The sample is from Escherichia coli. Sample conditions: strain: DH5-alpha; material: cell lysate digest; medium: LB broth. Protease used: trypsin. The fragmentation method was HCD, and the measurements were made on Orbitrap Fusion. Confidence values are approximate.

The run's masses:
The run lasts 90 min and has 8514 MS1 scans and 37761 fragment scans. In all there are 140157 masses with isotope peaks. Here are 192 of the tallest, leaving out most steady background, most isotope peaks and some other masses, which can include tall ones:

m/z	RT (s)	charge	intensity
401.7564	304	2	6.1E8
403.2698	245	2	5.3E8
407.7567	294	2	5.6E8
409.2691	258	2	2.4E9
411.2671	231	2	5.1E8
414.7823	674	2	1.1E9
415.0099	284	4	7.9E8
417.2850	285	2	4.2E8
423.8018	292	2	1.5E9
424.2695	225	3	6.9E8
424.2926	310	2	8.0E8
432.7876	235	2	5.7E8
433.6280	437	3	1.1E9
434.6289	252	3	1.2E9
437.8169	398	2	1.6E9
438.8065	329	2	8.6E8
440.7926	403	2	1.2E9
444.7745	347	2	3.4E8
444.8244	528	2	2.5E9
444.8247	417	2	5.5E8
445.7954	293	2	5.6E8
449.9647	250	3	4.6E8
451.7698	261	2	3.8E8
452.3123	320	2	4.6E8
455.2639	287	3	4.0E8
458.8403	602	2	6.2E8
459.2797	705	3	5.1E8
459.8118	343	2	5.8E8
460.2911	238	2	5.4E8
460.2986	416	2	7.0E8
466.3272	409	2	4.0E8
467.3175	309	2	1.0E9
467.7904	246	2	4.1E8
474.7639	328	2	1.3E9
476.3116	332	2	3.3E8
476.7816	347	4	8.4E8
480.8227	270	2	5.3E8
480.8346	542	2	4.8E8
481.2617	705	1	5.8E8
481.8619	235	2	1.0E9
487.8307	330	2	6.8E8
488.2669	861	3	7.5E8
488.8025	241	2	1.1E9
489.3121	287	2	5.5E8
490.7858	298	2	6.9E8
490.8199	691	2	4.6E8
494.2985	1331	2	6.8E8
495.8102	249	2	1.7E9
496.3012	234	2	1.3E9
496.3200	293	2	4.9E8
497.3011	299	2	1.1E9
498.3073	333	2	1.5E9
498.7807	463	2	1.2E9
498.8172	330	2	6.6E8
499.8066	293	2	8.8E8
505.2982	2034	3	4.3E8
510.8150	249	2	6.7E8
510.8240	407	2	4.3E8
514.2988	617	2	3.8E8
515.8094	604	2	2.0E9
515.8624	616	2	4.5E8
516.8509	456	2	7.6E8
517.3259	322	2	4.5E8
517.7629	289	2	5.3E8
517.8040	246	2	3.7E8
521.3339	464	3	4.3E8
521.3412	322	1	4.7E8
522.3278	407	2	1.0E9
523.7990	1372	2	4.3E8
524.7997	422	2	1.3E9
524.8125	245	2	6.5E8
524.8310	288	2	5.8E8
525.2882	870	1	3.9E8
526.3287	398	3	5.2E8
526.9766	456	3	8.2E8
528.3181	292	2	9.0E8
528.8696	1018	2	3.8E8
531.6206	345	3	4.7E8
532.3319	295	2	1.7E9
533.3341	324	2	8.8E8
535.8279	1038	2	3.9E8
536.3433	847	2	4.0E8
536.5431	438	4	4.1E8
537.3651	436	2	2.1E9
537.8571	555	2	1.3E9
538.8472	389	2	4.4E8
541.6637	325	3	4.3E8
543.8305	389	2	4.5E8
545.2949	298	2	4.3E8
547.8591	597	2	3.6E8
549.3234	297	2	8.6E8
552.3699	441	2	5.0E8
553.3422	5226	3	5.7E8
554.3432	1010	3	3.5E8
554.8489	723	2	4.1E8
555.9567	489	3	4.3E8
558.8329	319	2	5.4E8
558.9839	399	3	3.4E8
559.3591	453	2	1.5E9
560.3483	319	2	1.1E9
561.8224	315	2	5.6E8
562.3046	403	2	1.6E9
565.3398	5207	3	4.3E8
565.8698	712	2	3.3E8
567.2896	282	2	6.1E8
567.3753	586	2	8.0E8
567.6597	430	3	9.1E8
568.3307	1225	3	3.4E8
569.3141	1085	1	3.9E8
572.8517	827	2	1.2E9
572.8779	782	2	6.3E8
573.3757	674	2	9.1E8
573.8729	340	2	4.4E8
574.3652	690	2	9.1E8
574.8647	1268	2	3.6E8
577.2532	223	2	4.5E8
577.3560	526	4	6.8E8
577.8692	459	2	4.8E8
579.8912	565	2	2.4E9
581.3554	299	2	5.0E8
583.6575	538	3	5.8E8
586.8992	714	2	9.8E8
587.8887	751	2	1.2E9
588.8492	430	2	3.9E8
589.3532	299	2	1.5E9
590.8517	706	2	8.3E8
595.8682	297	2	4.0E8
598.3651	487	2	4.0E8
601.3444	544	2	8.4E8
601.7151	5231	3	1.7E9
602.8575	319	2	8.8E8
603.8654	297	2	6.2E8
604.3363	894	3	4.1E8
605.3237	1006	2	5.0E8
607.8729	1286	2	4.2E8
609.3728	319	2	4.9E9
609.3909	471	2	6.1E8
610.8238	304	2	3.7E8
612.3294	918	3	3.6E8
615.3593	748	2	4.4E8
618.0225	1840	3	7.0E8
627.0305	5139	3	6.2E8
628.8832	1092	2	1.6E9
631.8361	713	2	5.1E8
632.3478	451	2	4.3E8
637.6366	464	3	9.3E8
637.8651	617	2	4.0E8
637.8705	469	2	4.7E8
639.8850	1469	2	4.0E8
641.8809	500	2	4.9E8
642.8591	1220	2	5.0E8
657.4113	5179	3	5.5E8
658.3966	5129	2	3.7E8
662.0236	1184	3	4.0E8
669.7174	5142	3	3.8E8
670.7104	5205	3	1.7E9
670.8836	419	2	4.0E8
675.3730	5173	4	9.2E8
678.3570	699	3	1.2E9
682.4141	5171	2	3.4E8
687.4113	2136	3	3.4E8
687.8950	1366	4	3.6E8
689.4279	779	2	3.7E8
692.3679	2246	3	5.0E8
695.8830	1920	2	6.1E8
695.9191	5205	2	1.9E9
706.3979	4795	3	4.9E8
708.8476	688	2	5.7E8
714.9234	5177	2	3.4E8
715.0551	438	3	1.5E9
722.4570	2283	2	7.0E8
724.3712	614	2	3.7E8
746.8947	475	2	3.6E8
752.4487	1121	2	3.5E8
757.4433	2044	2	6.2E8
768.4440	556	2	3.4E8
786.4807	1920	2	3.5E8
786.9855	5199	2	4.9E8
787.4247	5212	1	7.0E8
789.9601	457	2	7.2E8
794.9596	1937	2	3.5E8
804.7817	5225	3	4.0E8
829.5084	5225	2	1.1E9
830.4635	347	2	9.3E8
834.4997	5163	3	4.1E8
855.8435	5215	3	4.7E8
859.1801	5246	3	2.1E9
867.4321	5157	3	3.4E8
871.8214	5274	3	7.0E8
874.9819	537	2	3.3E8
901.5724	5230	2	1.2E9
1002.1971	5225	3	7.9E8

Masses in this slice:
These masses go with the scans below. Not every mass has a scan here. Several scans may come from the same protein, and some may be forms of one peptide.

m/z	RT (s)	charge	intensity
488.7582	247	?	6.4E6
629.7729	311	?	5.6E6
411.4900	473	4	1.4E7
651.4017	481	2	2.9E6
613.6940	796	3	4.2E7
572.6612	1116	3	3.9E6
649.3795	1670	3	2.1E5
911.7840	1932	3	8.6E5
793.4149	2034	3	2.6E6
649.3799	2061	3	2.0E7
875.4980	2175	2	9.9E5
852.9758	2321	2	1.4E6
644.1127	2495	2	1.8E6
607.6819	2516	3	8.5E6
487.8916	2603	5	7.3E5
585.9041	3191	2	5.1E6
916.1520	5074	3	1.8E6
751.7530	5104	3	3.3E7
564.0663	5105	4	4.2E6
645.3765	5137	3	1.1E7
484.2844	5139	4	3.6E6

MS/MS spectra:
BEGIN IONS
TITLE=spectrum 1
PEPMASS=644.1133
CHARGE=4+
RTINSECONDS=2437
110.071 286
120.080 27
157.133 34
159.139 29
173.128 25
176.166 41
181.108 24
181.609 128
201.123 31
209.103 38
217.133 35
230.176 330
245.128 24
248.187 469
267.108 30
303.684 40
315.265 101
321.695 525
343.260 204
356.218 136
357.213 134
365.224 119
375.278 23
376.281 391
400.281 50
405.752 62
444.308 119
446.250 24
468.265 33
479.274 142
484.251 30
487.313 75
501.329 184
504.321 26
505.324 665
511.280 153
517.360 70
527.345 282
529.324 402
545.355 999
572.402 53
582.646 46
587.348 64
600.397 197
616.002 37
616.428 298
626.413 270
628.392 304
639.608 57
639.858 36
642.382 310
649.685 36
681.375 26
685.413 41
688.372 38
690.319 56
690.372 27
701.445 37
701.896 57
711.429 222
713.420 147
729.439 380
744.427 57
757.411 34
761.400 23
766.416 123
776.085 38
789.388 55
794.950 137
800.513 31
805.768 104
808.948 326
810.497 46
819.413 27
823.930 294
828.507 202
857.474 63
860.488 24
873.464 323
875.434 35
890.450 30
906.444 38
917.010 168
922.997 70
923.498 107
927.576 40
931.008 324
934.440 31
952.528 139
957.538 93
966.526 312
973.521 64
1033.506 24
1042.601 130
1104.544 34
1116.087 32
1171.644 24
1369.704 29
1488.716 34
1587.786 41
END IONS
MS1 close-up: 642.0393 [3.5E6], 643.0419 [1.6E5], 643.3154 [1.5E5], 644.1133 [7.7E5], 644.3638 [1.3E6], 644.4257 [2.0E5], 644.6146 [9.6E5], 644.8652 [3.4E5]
Candidate: [+229.1629]-ILIGEVTVVDESEPFAHEK[+229.1629] as its M+3 isotope
Certainty: very likely
Other possibilities: nothing close
Protein: Bifunctional aldehyde-alcohol dehydrogenase AdhE (adhE, P0A9Q8)
Peak labels: 376.281 (y1), 505.324 (y2), 642.382 (y3), 321.695 (y3(2+)), 713.420 (y4), 357.213 (y4(2+)), 860.488 (y5), 957.538 (y6), 479.274 (y6(2+)), 343.260 (b1), 487.313 (y2-18), 315.265 (a1), 110.071 (immonium H), 120.080 (immonium F)

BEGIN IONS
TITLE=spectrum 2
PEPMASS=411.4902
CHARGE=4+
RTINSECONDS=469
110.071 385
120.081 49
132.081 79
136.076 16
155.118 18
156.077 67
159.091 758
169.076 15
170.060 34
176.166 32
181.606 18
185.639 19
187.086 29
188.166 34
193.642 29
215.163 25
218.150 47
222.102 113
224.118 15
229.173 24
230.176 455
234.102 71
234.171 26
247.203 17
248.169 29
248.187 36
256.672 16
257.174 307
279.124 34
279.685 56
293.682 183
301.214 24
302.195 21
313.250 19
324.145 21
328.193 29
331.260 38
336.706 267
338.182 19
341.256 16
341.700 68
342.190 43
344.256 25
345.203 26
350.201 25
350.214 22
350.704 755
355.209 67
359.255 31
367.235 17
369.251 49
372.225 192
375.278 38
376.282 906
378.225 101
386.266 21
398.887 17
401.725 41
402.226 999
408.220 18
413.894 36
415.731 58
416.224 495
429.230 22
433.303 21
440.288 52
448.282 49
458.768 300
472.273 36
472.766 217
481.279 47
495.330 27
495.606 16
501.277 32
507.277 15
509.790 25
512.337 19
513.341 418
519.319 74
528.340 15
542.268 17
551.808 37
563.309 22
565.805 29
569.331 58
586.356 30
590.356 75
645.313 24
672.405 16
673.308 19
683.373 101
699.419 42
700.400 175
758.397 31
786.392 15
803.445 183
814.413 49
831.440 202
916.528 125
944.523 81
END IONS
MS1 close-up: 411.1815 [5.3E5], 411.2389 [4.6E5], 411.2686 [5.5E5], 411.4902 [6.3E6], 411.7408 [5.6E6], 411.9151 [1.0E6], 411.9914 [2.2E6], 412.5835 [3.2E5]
Candidate: [+229.1629]-RAENMLWHK[+229.1629]
Certainty: near certain
Other possibilities: nothing close
Protein: Bifunctional aldehyde-alcohol dehydrogenase AdhE (adhE, P0A9Q8)
Peak labels: 376.282 (y1), 513.341 (y2), 257.174 (y2(2+)), 699.419 (y3), 350.214 (y3(2+)), 472.273 (y5(2+)), 193.642 (b1(2+)), 586.356 (b3), 293.682 (b3(2+)), 700.400 (b4), 350.704 (b4(2+)), 831.440 (b5), 416.224 (b5(2+)), 944.523 (b6), 472.766 (b6(2+)), 565.805 (b7(2+)), 359.255 (y1-17), 495.330 (y2-18), 440.288 (b2-17), 569.331 (b3-17), 683.373 (b4-17), 341.700 (b4-18(2+)), 342.190 (b4-17(2+)), 814.413 (b5-17), 672.405 (a4), 803.445 (a5), 916.528 (a6), 324.145 (int. WH), 110.071 (immonium H), 159.091 (immonium W)

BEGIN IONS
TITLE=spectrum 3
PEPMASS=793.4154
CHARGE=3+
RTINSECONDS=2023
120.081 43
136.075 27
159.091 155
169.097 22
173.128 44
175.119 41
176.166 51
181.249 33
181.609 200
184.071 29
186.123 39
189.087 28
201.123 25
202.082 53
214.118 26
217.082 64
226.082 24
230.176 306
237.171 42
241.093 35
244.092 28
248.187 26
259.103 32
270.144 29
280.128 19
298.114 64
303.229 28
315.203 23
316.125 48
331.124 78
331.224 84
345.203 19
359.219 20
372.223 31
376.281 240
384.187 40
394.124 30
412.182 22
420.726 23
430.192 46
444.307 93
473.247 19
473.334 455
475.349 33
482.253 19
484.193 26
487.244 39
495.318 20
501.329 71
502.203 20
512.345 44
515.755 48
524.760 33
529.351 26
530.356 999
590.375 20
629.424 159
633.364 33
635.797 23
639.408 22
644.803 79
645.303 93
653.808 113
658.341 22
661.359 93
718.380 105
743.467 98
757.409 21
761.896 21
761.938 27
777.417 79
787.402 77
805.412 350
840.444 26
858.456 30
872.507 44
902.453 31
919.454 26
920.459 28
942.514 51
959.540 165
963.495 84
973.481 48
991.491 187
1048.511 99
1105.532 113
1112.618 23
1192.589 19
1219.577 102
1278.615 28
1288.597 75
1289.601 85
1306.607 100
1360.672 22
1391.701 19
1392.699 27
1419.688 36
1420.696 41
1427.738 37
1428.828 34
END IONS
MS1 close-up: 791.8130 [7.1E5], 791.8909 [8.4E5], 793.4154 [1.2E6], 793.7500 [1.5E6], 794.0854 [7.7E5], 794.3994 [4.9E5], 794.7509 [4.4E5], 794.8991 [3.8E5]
Candidate: [+229.1629]-TLGC[+57.0215]GSWGGNSISENVGPK[+229.1629]
Certainty: near certain
Other possibilities: nothing close
Protein: Bifunctional aldehyde-alcohol dehydrogenase AdhE (adhE, P0A9Q8)
Peak labels: 376.281 (y1), 473.334 (y2), 237.171 (y2(2+)), 530.356 (y3), 629.424 (y4), 743.467 (y5), 872.507 (y6), 959.540 (y7), 787.402 (y13(2+)), 331.224 (b1), 444.307 (b2), 501.329 (b3), 661.359 (b4), 718.380 (b5), 805.412 (b6), 991.491 (b7), 1048.511 (b8), 1105.532 (b9), 1219.577 (b10), 1306.607 (b11), 1419.688 (b12), 512.345 (y3-18), 942.514 (y7-17), 973.481 (b7-18), 1288.597 (b11-18), 1289.601 (b11-17), 303.229 (a1), 633.364 (a4), 777.417 (a6), 963.495 (a7), 1278.615 (a11), 1391.701 (a12), 173.128 (int. SI-28), 184.071 (int. NS-18), 186.123 (int. NV-28), 189.087 (int. SE-28), 201.123 (int. SI), 202.082 (int. NS), 214.118 (int. NV), 217.082 (int. SE), 226.082 (int. EN-18), 241.093 (int. GNS-18), 244.092 (int. EN), 259.103 (int. GNS), 316.125 (int. GGNS), 331.124 (int. SEN), 159.091 (immonium W), 1392.699 (a12+i), 1420.696 (b12+i)

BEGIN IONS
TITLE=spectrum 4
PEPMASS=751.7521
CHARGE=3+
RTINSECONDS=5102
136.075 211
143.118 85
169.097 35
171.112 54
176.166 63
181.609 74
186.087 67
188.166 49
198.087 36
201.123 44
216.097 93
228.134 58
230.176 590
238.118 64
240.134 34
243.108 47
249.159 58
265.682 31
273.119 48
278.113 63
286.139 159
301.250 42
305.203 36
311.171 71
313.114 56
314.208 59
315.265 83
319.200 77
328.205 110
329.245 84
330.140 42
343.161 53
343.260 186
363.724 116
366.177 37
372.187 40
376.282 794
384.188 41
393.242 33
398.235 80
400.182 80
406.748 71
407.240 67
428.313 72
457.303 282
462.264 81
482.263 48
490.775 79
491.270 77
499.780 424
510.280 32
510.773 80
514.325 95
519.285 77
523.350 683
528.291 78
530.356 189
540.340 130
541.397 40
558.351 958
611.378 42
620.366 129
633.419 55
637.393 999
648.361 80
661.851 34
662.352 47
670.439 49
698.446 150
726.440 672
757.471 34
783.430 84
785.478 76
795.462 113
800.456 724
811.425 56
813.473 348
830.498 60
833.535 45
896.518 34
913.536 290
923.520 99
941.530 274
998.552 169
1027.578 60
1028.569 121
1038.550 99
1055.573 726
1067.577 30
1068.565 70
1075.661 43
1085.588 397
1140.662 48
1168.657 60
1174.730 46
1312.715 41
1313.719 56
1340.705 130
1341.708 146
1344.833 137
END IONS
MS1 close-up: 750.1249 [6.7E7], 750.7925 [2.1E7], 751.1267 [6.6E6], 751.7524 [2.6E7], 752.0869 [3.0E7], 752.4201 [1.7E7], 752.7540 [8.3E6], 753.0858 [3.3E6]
Candidate: [+229.1629]-INTPASQGGIGDLYNFK[+229.1629]
Certainty: near certain
Other possibilities: nothing close
Protein: Bifunctional aldehyde-alcohol dehydrogenase AdhE (adhE, P0A9Q8)
Peak labels: 376.282 (y1), 523.350 (y2), 637.393 (y3), 319.200 (y3(2+)), 800.456 (y4), 913.536 (y5), 1028.569 (y6), 1085.588 (y7), 1312.715 (y10), 343.260 (b1), 457.303 (b2), 558.351 (b3), 726.440 (b5), 813.473 (b6), 941.530 (b7), 998.552 (b8), 1055.573 (b9), 1168.657 (b10), 1340.705 (b12), 620.366 (y3-17), 783.430 (y4-17), 896.518 (y5-17), 1067.577 (y7-18), 1068.565 (y7-17), 648.361 (y10-17(2+)), 540.340 (b3-18), 795.462 (b6-18), 923.520 (b7-18), 1038.550 (b9-17), 315.265 (a1), 530.356 (a3), 698.446 (a5), 785.478 (a6), 1027.578 (a9), 1140.662 (a10), 143.118 (int. GI-28), 169.097 (int. PA), 171.112 (int. GI), 186.087 (int. QG), 198.087 (int. NT-18), 216.097 (int. NT), 228.134 (int. GGI), 243.108 (int. QGG), 273.119 (int. SQG), 278.113 (int. YN), 286.139 (int. IGD), 330.140 (int. SQGG), 343.161 (int. GIGD), 384.188 (int. NTPA), 136.075 (immonium Y), 1313.719 (y10+i), 1341.708 (b12+i)

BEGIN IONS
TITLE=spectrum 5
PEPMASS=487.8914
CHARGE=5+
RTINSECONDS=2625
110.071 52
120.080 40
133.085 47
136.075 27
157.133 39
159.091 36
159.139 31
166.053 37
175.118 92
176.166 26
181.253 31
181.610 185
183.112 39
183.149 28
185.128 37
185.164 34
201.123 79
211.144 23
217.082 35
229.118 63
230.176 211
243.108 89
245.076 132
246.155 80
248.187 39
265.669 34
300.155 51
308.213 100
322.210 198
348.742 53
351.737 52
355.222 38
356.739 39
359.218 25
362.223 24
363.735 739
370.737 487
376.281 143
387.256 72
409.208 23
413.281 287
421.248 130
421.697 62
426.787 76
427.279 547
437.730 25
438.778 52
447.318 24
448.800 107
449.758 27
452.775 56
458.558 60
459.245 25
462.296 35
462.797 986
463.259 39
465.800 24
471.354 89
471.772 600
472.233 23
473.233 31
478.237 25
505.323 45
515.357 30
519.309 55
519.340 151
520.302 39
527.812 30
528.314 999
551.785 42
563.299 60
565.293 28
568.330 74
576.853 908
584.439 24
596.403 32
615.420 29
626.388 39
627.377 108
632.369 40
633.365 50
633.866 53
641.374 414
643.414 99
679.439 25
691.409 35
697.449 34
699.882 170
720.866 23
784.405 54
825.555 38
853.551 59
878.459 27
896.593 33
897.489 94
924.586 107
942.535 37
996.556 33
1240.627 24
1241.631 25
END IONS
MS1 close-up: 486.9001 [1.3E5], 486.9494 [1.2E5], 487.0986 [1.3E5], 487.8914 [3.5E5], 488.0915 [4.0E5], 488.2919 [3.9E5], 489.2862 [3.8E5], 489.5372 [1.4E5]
Candidate: [+229.1629]-RGSLPIALDEVITDGHK[+229.1629]R
Certainty: near certain
Other possibilities: nothing close
Protein: Bifunctional aldehyde-alcohol dehydrogenase AdhE (adhE, P0A9Q8)
Peak labels: 175.118 (y1), 363.735 (y4(2+)), 421.248 (y5(2+)), 942.535 (y6), 471.772 (y6(2+)), 528.314 (y7(2+)), 699.882 (y10(2+)), 265.669 (b3(2+)), 643.414 (b4), 322.210 (b4(2+)), 370.737 (b5(2+)), 853.551 (b6), 427.279 (b6(2+)), 924.586 (b7), 462.797 (b7(2+)), 519.340 (b8(2+)), 576.853 (b9(2+)), 641.374 (b10(2+)), 515.357 (y2-17), 355.222 (y4-17(2+)), 463.259 (y6-17(2+)), 519.309 (y7-18(2+)), 633.365 (y9-18(2+)), 626.388 (b4-17), 362.223 (b5-17(2+)), 632.369 (b10-18(2+)), 615.420 (a4), 825.555 (a6), 896.593 (a7), 157.133 (int. IA-28), 183.112 (int. SL-18), 183.149 (int. LP-28), 185.128 (int. IA), 201.123 (int. SL), 211.144 (int. LP), 217.082 (int. TD), 229.118 (int. LD), 245.076 (int. DE), 300.155 (int. ALD), 110.071 (immonium H), 633.866 (y9-18(2+)+i)

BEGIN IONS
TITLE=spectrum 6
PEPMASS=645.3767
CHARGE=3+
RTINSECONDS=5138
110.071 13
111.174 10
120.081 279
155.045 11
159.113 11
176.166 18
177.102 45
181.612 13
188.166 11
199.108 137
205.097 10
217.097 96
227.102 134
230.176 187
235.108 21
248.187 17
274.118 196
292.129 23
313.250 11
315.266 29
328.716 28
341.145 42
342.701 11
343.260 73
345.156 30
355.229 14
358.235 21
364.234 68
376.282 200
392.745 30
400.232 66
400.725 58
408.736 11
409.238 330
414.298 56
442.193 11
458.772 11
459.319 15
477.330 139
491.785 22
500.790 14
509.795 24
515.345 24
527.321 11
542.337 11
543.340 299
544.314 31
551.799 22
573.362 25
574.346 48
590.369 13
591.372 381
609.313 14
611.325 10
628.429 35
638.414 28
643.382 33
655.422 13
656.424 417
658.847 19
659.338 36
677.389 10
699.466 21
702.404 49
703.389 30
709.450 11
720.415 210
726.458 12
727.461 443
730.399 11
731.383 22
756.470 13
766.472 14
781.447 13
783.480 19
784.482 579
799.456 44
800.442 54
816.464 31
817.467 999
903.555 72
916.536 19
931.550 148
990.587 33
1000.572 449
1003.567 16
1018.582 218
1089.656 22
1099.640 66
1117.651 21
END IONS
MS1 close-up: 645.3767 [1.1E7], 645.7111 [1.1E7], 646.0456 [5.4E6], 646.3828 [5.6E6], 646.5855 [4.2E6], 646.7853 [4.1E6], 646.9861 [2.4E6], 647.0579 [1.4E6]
Candidate: [+229.1629]-IAELAGFSVPENTK[+229.1629]
Certainty: near certain
Other possibilities: nothing close
Protein: Bifunctional aldehyde-alcohol dehydrogenase AdhE (adhE, P0A9Q8)
Peak labels: 376.282 (y1), 477.330 (y2), 591.372 (y3), 720.415 (y4), 817.467 (y5), 409.238 (y5(2+)), 916.536 (y6), 458.772 (y6(2+)), 1003.567 (y7), 343.260 (b1), 414.298 (b2), 543.340 (b3), 656.424 (b4), 727.461 (b5), 784.482 (b6), 931.550 (b7), 1018.582 (b8), 1117.651 (b9), 459.319 (y2-18), 573.362 (y3-18), 574.346 (y3-17), 702.404 (y4-18), 703.389 (y4-17), 799.456 (y5-18), 800.442 (y5-17), 400.232 (y5-18(2+)), 400.725 (y5-17(2+)), 638.414 (b4-18), 709.450 (b5-18), 766.472 (b6-18), 1000.572 (b8-18), 1099.640 (b9-18), 315.266 (a1), 515.345 (a3), 628.429 (a4), 699.466 (a5), 903.555 (a7), 990.587 (a8), 1089.656 (a9), 177.102 (int. GF-28), 199.108 (int. PE-28), 205.097 (int. GF), 217.097 (int. FS-18), 227.102 (int. PE), 235.108 (int. FS), 274.118 (int. GFS-18), 292.129 (int. GFS), 341.145 (int. PEN), 120.081 (immonium F)

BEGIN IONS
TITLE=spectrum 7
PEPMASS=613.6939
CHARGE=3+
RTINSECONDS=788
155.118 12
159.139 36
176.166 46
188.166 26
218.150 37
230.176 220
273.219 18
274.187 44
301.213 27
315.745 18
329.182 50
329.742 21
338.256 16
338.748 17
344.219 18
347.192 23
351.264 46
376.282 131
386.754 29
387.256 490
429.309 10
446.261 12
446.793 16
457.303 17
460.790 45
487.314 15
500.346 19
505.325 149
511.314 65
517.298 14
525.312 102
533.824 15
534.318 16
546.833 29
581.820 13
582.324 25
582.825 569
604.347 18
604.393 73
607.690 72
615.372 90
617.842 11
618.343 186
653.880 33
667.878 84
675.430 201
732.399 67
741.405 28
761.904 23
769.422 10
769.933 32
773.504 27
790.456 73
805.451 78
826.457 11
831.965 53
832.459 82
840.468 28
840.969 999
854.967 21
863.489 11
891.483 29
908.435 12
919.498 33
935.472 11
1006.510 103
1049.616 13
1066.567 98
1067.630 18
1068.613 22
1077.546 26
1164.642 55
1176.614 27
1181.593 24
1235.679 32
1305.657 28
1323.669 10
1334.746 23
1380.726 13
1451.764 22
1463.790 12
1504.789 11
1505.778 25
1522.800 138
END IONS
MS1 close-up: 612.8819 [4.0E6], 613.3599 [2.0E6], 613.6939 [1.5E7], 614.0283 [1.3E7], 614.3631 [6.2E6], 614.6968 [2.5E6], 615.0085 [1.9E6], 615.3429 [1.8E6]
Candidate: [+229.1629]-AK[+229.1629]DFEDAVEK[+229.1629]
Certainty: near certain
Other possibilities: nothing close
Protein: Bifunctional aldehyde-alcohol dehydrogenase AdhE (adhE, P0A9Q8)
Peak labels: 376.282 (y1), 505.325 (y2), 604.393 (y3), 675.430 (y4), 790.456 (y5), 919.498 (y6), 1066.567 (y7), 1181.593 (y8), 769.933 (y9(2+)), 301.213 (b1), 329.742 (b2(2+)), 773.504 (b3), 387.256 (b3(2+)), 460.790 (b4(2+)), 1049.616 (b5), 525.312 (b5(2+)), 1164.642 (b6), 582.825 (b6(2+)), 1235.679 (b7), 618.343 (b7(2+)), 1334.746 (b8), 667.878 (b8(2+)), 1463.790 (b9), 732.399 (b9(2+)), 487.314 (y2-18), 273.219 (a1), 607.690 (parent-18(3+))

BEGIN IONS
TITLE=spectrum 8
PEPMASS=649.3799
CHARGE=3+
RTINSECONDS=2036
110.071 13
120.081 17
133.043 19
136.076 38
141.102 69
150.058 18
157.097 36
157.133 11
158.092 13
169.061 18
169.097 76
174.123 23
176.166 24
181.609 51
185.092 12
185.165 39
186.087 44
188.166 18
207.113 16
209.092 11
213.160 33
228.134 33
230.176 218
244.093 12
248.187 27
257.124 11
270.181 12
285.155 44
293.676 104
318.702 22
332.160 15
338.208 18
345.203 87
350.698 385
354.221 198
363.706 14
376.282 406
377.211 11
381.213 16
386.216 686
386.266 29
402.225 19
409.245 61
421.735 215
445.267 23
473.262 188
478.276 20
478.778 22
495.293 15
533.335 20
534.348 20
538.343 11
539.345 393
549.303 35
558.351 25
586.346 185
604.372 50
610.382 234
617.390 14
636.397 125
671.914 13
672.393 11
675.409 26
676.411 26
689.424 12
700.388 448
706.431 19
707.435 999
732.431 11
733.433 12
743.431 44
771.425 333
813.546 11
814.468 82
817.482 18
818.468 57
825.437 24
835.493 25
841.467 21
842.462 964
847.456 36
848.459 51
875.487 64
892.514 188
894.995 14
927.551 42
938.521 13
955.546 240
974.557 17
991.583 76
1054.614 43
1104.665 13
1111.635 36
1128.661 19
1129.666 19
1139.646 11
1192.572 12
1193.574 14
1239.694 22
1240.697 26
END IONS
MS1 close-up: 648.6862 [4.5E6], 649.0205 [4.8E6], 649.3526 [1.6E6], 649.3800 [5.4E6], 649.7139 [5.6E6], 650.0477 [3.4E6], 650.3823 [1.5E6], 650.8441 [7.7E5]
Candidate: [+229.1629]-N[+0.9840]GALNAAIVGQPAYK[+229.1629]
Certainty: near certain
Other possibilities: nothing close
Protein: Bifunctional aldehyde-alcohol dehydrogenase AdhE (adhE, P0A9Q8)
Peak labels: 376.282 (y1), 539.345 (y2), 610.382 (y3), 707.435 (y4), 354.221 (y4(2+)), 835.493 (y5), 892.514 (y6), 991.583 (y7), 1104.665 (y8), 345.203 (b1), 402.225 (b2), 473.262 (b3), 586.346 (b4), 700.388 (b5), 771.425 (b6), 842.462 (b7), 955.546 (b8), 1054.614 (b9), 1111.635 (b10), 1239.694 (b11), 689.424 (y4-18), 818.468 (y5-17), 875.487 (y6-17), 974.557 (y7-17), 672.393 (y11-17(2+)), 825.437 (b7-17), 938.521 (b8-17), 445.267 (a3), 558.351 (a4), 743.431 (a6), 814.468 (a7), 927.551 (a8), 141.102 (int. PA-28), 157.097 (int. VG), 158.092 (int. NA-28), 169.097 (int. PA), 185.165 (int. IV-28), 186.087 (int. NA), 213.160 (int. IV), 228.134 (int. LN), 257.124 (int. NAA), 270.181 (int. IVG), 285.155 (int. VGQ), 332.160 (int. PAY), 136.076 (immonium Y), 1240.697 (b11+i)

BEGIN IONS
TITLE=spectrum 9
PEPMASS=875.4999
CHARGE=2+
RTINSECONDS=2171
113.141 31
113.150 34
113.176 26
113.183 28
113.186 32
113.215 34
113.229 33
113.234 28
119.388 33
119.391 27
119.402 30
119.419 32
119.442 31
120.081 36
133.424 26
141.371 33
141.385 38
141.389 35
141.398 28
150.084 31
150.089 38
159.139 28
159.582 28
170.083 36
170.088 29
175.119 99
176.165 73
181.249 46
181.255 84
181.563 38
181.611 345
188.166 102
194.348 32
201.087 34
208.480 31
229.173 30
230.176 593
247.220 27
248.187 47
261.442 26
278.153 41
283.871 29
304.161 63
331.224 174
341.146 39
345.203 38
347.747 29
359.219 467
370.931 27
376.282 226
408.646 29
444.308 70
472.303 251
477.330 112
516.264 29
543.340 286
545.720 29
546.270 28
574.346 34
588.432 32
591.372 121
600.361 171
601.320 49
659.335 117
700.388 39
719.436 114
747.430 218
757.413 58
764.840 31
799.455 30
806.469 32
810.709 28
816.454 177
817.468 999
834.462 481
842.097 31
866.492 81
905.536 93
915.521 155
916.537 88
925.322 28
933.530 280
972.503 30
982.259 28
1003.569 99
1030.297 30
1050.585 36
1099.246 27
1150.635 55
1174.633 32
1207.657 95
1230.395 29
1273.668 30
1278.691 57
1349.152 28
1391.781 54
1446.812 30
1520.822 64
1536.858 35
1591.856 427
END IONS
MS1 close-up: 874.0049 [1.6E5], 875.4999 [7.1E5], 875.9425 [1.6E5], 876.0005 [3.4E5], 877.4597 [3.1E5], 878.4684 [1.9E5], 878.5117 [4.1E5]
Relative to scan 6, this peptide measures about 184.12 Da lighter. Recurring here: scan 6's y1, y2, y3, y5, y6 and y7. Shifted by that mass: that scan's b3 to 359.219 (b1 here), b4 to 472.303 (b2 here), b5 to 543.340 (b3 here), b6 to 600.361 (b4 here), b7 to 747.430 (b5 here).
Candidate: [+229.1629]-ELAGFSVPENTK[+229.1629]
Certainty: near certain
Other possibilities: nothing close
Protein: Bifunctional aldehyde-alcohol dehydrogenase AdhE (adhE, P0A9Q8)
Peak labels: 376.282 (y1), 477.330 (y2), 591.372 (y3), 817.468 (y5), 916.537 (y6), 1003.569 (y7), 1150.635 (y8), 1207.657 (y9), 1278.691 (y10), 1391.781 (y11), 359.219 (b1), 472.303 (b2), 543.340 (b3), 600.361 (b4), 747.430 (b5), 834.462 (b6), 933.530 (b7), 1273.668 (b10), 574.346 (y3-17), 799.455 (y5-18), 816.454 (b6-18), 915.521 (b7-18), 331.224 (a1), 444.308 (a2), 719.436 (a5), 806.469 (a6), 905.536 (a7), 866.492 (parent-18(2+)), 341.146 (int. PEN), 120.081 (immonium F)

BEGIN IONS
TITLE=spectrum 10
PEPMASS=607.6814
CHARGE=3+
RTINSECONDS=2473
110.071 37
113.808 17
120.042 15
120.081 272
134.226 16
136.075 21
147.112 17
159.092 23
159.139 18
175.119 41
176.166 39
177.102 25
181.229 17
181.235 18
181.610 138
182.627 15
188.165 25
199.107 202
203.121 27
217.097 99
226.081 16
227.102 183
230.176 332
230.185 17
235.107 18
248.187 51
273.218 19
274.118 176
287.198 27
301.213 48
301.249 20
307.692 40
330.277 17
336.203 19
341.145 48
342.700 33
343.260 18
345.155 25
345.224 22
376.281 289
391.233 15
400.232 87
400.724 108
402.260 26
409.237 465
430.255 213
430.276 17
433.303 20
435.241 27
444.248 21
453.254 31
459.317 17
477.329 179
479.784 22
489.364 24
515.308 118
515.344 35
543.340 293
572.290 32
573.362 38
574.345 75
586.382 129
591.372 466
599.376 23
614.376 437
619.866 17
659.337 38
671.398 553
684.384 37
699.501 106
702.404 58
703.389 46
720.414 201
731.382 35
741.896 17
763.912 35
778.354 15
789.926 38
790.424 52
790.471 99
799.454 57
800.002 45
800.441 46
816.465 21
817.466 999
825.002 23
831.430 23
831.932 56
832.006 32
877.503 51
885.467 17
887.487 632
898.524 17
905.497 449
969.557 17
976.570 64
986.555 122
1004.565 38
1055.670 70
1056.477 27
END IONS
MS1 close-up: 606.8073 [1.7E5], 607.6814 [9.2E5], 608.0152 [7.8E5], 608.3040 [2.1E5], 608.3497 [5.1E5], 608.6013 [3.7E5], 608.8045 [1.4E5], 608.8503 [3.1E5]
Relative to scan 9, the neutral mass is about 71.04 Da heavier. Recurring here: that scan's y1, y2, y3 and y5. Moved by the same mass: scan 9's b1 to 430.255 (b2 here), b2 to 543.340 (b3 here), b3 to 614.376 (b4 here), b4 to 671.398 (b5 here), b6 to 905.497 (b7 here).
Candidate: [+229.1629]-AELAGFSVPENTK[+229.1629]
Certainty: near certain
Other possibilities: nothing close
Protein: Bifunctional aldehyde-alcohol dehydrogenase AdhE (adhE, P0A9Q8)
Peak labels: 376.281 (y1), 477.329 (y2), 591.372 (y3), 720.414 (y4), 817.466 (y5), 409.237 (y5(2+)), 301.213 (b1), 430.255 (b2), 543.340 (b3), 614.376 (b4), 671.398 (b5), 905.497 (b7), 1004.565 (b8), 459.317 (y2-18), 573.362 (y3-18), 574.345 (y3-17), 702.404 (y4-18), 703.389 (y4-17), 799.454 (y5-18), 400.232 (y5-18(2+)), 400.724 (y5-17(2+)), 898.524 (y6-18), 887.487 (b7-18), 986.555 (b8-18), 273.218 (a1), 402.260 (a2), 515.344 (a3), 586.382 (a4), 877.503 (a7), 976.570 (a8), 199.107 (int. PE-28), 227.102 (int. PE), 120.081 (immonium F)

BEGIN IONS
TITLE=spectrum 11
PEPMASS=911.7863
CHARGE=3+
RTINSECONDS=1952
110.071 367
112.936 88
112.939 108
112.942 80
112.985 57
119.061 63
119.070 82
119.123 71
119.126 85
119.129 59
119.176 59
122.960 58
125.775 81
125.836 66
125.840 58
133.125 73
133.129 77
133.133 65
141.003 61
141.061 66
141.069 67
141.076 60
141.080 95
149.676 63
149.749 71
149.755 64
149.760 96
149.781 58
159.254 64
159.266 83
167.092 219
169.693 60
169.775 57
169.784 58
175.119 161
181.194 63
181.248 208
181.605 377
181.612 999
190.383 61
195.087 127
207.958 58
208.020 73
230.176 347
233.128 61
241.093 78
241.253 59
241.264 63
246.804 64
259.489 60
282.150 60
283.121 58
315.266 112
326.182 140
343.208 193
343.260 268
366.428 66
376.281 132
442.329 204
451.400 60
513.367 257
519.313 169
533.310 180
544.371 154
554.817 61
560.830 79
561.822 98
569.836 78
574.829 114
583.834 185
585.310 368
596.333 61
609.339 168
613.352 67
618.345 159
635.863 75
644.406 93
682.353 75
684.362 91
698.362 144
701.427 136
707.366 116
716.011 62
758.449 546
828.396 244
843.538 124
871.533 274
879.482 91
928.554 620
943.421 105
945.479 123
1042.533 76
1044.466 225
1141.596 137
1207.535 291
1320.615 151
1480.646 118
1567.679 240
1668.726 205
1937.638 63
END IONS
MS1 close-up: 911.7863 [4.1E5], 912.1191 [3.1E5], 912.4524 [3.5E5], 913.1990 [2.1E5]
Candidate: [+229.1629]-LVAMGGIGHTSC[+57.0215]LYTDQDNQPAR
Certainty: near certain
Other possibilities: nothing close
Protein: Bifunctional aldehyde-alcohol dehydrogenase AdhE (adhE, P0A9Q8)
Peak labels: 175.119 (y1), 343.208 (y3), 585.310 (y5), 828.396 (y7), 943.421 (y8), 1044.466 (y9), 1207.535 (y10), 1320.615 (y11), 1480.646 (y12), 1567.679 (y13), 1668.726 (y14), 343.260 (b1), 442.329 (b2), 513.367 (b3), 644.406 (b4), 701.427 (b5), 758.449 (b6), 871.533 (b7), 928.554 (b8), 533.310 (b9(2+)), 583.834 (b10(2+)), 707.366 (b12(2+)), 326.182 (y3-17), 574.829 (b10-18(2+)), 618.345 (b11-18(2+)), 698.362 (b12-18(2+)), 843.538 (a7), 167.092 (int. GH-28), 195.087 (int. GH), 110.071 (immonium H)

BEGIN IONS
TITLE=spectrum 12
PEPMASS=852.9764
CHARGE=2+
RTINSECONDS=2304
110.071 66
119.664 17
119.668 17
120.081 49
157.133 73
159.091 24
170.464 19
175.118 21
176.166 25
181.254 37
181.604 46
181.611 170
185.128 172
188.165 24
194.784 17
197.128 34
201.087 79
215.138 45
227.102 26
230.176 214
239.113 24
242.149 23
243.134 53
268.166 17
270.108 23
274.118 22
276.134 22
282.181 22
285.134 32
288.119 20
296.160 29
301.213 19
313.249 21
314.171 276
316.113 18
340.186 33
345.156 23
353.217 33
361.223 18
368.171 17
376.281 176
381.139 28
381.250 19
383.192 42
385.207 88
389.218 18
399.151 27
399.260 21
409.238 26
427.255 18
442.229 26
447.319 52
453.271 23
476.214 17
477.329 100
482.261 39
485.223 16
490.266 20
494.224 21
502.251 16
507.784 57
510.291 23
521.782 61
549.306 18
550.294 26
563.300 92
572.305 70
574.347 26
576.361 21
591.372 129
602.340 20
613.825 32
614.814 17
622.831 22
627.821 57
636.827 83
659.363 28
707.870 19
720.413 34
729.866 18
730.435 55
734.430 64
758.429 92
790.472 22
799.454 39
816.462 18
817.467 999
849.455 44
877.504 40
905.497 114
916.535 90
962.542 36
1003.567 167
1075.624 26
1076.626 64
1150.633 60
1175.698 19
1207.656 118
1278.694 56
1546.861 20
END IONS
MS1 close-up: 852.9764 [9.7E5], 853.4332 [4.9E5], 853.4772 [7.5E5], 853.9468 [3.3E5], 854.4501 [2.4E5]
Relative to scan 6, this peptide measures about 229.17 Da lighter. Recurring here: scan 6's y1, y2, y3, y4, y5, y6 and y7. Moved by the same mass: scan 6's b2 to 185.128, b3 to 314.171, b4 to 427.255.
Candidate: IAELAGFSVPENTK[+229.1629]
Certainty: near certain
Other possibilities: nothing close
Protein: Bifunctional aldehyde-alcohol dehydrogenase AdhE (adhE, P0A9Q8)
Peak labels: 376.281 (y1), 477.329 (y2), 591.372 (y3), 720.413 (y4), 817.467 (y5), 916.535 (y6), 1003.567 (y7), 1150.633 (y8), 1207.656 (y9), 1278.694 (y10), 185.128 (b2), 314.171 (b3), 427.255 (b4), 574.347 (y3-17), 799.454 (y5-18), 296.160 (b3-18), 157.133 (a2), 399.260 (a4), 197.128 (int. VP), 201.087 (int. AE), 215.138 (int. EL-28), 227.102 (int. PE), 242.149 (int. LAG), 243.134 (int. EL), 276.134 (int. AGF), 385.207 (int. AELA), 389.218 (int. LAGF), 120.081 (immonium F)

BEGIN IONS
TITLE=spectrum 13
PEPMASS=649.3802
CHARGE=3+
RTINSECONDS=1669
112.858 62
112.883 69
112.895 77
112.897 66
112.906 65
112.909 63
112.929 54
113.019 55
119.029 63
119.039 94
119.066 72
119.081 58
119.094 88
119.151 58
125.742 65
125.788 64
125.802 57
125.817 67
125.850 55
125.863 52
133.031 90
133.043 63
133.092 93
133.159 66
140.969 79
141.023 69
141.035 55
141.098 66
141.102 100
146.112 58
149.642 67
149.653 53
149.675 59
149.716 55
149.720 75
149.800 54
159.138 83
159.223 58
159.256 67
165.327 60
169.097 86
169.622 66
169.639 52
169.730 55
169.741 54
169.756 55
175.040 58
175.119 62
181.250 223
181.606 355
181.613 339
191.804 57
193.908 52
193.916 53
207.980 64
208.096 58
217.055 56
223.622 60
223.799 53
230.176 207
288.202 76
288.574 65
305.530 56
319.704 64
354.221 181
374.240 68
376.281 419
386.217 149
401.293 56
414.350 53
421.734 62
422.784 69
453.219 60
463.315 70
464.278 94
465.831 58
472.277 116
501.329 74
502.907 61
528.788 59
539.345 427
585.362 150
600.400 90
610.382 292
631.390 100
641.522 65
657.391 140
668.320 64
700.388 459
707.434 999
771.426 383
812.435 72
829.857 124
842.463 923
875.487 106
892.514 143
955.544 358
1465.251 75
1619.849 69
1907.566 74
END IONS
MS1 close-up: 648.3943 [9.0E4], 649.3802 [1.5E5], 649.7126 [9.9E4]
Same precursor as scan 8, but 6 min earlier. A modification may sit on another residue here, which would move the fragments between the two sites. Recurring here: scan 8's b7, b8, y1, y2, y3, y4, y4(2+) and y6.
Candidate: [+229.1629]-NGALN[+0.9840]AAIVGQPAYK[+229.1629]
Certainty: near certain
Other possibilities: nothing close
Protein: Bifunctional aldehyde-alcohol dehydrogenase AdhE (adhE, P0A9Q8)
Peak labels: 376.281 (y1), 539.345 (y2), 610.382 (y3), 707.434 (y4), 354.221 (y4(2+)), 892.514 (y6), 472.277 (b3), 585.362 (b4), 700.388 (b5), 771.426 (b6), 842.463 (b7), 955.544 (b8), 875.487 (y6-17), 141.102 (int. PA-28), 169.097 (int. PA)

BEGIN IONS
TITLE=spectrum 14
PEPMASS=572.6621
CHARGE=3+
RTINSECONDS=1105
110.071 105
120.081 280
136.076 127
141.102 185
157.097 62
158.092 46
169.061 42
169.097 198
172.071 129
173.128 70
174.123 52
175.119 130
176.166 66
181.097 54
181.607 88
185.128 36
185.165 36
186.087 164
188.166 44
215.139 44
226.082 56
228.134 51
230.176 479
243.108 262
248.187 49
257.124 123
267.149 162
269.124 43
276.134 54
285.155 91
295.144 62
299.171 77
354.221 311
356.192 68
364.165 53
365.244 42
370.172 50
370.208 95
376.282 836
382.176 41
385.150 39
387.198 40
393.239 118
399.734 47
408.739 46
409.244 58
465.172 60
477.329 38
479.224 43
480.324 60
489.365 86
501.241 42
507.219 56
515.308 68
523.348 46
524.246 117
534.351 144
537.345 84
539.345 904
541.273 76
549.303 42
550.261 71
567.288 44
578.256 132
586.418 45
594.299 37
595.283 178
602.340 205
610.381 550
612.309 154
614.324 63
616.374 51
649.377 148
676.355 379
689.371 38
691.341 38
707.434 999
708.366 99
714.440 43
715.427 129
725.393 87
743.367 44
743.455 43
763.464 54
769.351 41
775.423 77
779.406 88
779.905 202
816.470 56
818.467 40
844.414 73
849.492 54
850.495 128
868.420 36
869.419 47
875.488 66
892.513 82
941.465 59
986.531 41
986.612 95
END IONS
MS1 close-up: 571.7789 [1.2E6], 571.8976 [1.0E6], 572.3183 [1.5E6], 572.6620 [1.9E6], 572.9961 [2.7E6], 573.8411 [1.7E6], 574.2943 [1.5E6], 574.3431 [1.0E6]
Relative to scan 8, the neutral mass is about 230.15 Da lighter. The peaks in common include that scan's y1, y2, y3, y4, y4(2+) and y6. Shifted by that mass: that scan's b2 to 172.071, b3 to 243.108, b4 to 356.192, b6 to 541.273, b7 to 612.309.
Candidate: NGALNAAIVGQPAYK[+229.1629]
Certainty: near certain
Other possibilities: nothing close
Protein: Bifunctional aldehyde-alcohol dehydrogenase AdhE (adhE, P0A9Q8)
Peak labels: 376.282 (y1), 539.345 (y2), 610.381 (y3), 707.434 (y4), 354.221 (y4(2+)), 892.513 (y6), 172.071 (b2), 243.108 (b3), 356.192 (b4), 541.273 (b6), 612.309 (b7), 725.393 (b8), 818.467 (y5-17), 875.488 (y6-17), 226.082 (b3-17), 524.246 (b6-17), 594.299 (b7-18), 595.283 (b7-17), 708.366 (b8-17), 141.102 (int. PA-28), 157.097 (int. VG), 158.092 (int. NA-28), 169.097 (int. PA), 185.128 (int. AL), 186.087 (int. NA), 228.134 (int. LN), 257.124 (int. NAA), 285.155 (int. VGQ), 299.171 (int. ALN), 370.208 (int. ALNA), 136.076 (immonium Y)

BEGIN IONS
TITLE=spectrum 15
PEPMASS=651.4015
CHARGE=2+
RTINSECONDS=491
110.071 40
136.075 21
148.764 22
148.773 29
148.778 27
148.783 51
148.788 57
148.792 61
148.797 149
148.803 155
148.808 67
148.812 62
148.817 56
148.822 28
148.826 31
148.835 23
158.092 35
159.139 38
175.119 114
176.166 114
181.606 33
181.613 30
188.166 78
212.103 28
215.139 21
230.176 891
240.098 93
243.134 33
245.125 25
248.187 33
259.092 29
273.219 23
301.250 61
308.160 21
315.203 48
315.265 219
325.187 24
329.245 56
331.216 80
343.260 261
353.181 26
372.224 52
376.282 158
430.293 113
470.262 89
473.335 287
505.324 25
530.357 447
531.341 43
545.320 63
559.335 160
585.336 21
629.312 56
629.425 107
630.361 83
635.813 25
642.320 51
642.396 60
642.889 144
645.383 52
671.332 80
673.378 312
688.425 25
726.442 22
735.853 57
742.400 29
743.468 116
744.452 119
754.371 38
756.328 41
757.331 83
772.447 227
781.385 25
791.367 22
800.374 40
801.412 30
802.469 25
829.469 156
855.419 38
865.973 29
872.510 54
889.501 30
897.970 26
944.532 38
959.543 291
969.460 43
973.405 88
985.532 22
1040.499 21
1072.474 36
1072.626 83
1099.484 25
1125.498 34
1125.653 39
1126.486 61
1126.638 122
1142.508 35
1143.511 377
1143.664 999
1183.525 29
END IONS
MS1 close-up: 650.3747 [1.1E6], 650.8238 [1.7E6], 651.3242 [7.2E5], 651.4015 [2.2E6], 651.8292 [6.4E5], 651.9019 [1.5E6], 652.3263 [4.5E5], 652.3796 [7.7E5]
Compared with scan 3, this peptide measures about 1076.44 Da lighter. Shared peaks include scan 3's y1, y2, y3, y4, y5, y6 and y7. Shifted by that mass: that scan's b12 to 343.260 (b1 here).
Candidate: [+229.1629]-ISENVGPK[+229.1629]
Certainty: near certain
Other possibilities: nothing close
Protein: Bifunctional aldehyde-alcohol dehydrogenase AdhE (adhE, P0A9Q8)
Peak labels: 376.282 (y1), 473.335 (y2), 530.357 (y3), 629.425 (y4), 743.468 (y5), 872.510 (y6), 959.543 (y7), 343.260 (b1), 430.293 (b2), 559.335 (b3), 673.378 (b4), 772.447 (b5), 829.469 (b6), 726.442 (y5-17), 315.265 (a1), 531.341 (a3), 645.383 (a4), 744.452 (a5), 642.396 (parent-18(2+)), 642.889 (parent-17(2+))

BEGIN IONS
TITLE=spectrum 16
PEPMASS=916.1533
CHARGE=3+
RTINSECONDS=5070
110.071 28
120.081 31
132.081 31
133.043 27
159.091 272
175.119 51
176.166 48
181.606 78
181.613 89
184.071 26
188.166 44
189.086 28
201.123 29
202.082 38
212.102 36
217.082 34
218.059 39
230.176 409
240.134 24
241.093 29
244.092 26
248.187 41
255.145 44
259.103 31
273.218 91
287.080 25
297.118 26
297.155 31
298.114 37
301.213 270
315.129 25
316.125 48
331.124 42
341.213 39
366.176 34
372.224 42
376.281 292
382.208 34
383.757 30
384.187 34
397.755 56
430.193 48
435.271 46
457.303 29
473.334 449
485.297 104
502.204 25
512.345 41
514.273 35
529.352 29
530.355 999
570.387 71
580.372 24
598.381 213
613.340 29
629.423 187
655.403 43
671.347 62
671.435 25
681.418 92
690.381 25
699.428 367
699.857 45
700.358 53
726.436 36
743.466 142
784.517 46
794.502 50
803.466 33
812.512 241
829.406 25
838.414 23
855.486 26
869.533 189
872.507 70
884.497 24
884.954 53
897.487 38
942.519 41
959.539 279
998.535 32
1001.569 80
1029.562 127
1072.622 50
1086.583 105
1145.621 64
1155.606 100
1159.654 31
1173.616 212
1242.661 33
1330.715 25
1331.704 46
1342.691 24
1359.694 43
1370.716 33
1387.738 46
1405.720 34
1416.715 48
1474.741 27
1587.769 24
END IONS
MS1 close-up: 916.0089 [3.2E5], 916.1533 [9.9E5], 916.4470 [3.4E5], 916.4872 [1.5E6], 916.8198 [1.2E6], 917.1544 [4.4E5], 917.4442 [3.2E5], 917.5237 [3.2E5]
Compared with scan 3, the neutral mass is about 368.21 Da heavier. Recurring here: scan 3's y1, y2, y3, y4, y5, y6 and y7. Moved by the same mass: scan 3's b1 to 699.428 (b5 here), b2 to 812.512 (b6 here), b3 to 869.533 (b7 here), b4 to 1029.562 (b8 here), b5 to 1086.583 (b9 here).
Candidate: [+229.1629]-APSLTLGC[+57.0215]GSWGGNSISENVGPK[+229.1629]
Certainty: near certain
Other possibilities: nothing close
Protein: Bifunctional aldehyde-alcohol dehydrogenase AdhE (adhE, P0A9Q8)
Peak labels: 376.281 (y1), 473.334 (y2), 530.355 (y3), 629.423 (y4), 743.466 (y5), 872.507 (y6), 959.539 (y7), 1072.622 (y8), 1159.654 (y9), 1330.715 (y11), 1387.738 (y12), 301.213 (b1), 485.297 (b3), 598.381 (b4), 699.428 (b5), 812.512 (b6), 869.533 (b7), 1029.562 (b8), 1086.583 (b9), 1173.616 (b10), 1359.694 (b11), 1416.715 (b12), 1587.769 (b14), 512.345 (y3-18), 726.436 (y5-17), 855.486 (y6-17), 942.519 (y7-17), 1370.716 (y12-17), 580.372 (b4-18), 681.418 (b5-18), 794.502 (b6-18), 1155.606 (b10-18), 457.303 (a3), 570.387 (a4), 671.435 (a5), 784.517 (a6), 1001.569 (a8), 1145.621 (a10), 1331.704 (a11), 184.071 (int. NS-18), 189.086 (int. SE-28), 201.123 (int. SL), 202.082 (int. NS), 217.082 (int. SE), 218.059 (int. GC[+57.0215]), 241.093 (int. GNS-18), 244.092 (int. EN), 259.103 (int. GNS), 316.125 (int. GGNS), 331.124 (int. SEN), 430.193 (int. SENV), 133.043 (immonium C(cam)), 159.091 (immonium W)

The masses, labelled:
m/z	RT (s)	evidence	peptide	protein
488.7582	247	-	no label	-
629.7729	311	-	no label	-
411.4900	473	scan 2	[+229.1629]-RAENMLWHK[+229.1629]	adhE
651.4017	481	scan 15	[+229.1629]-ISENVGPK[+229.1629]	adhE
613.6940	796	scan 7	[+229.1629]-AK[+229.1629]DFEDAVEK[+229.1629]	adhE
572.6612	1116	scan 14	NGALNAAIVGQPAYK[+229.1629]	adhE
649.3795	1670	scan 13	[+229.1629]-NGALN[+0.9840]AAIVGQPAYK[+229.1629]	adhE
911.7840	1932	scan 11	[+229.1629]-LVAMGGIGHTSC[+57.0215]LYTDQDNQPAR	adhE
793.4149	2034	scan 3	[+229.1629]-TLGC[+57.0215]GSWGGNSISENVGPK[+229.1629]	adhE
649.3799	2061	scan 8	[+229.1629]-N[+0.9840]GALNAAIVGQPAYK[+229.1629]	adhE
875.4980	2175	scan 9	[+229.1629]-ELAGFSVPENTK[+229.1629]	adhE
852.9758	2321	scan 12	IAELAGFSVPENTK[+229.1629]	adhE
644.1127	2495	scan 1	[+229.1629]-ILIGEVTVVDESEPFAHEK[+229.1629] as its M+3 isotope	adhE
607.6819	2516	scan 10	[+229.1629]-AELAGFSVPENTK[+229.1629]	adhE
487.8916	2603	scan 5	[+229.1629]-RGSLPIALDEVITDGHK[+229.1629]R	adhE
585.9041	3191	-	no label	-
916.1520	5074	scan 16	[+229.1629]-APSLTLGC[+57.0215]GSWGGNSISENVGPK[+229.1629]	adhE
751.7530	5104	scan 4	[+229.1629]-INTPASQGGIGDLYNFK[+229.1629]	adhE
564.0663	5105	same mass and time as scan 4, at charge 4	[+229.1629]-INTPASQGGIGDLYNFK[+229.1629]	adhE
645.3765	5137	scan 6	[+229.1629]-IAELAGFSVPENTK[+229.1629]	adhE
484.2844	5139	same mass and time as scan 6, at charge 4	[+229.1629]-IAELAGFSVPENTK[+229.1629]	adhE

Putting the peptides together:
- Scans 1, 2, 3, 4, 5, 6, 7, 8, 9, 10, 11, 12, 13, 14, 15 and 16: 13 peptides of Bifunctional aldehyde-alcohol dehydrogenase AdhE (adhE, P0A9Q8). These scans cover residues 289-336, 346-355, 359-381, 396-412, 414-436, 447-455 and 464-481 of its 891 residues.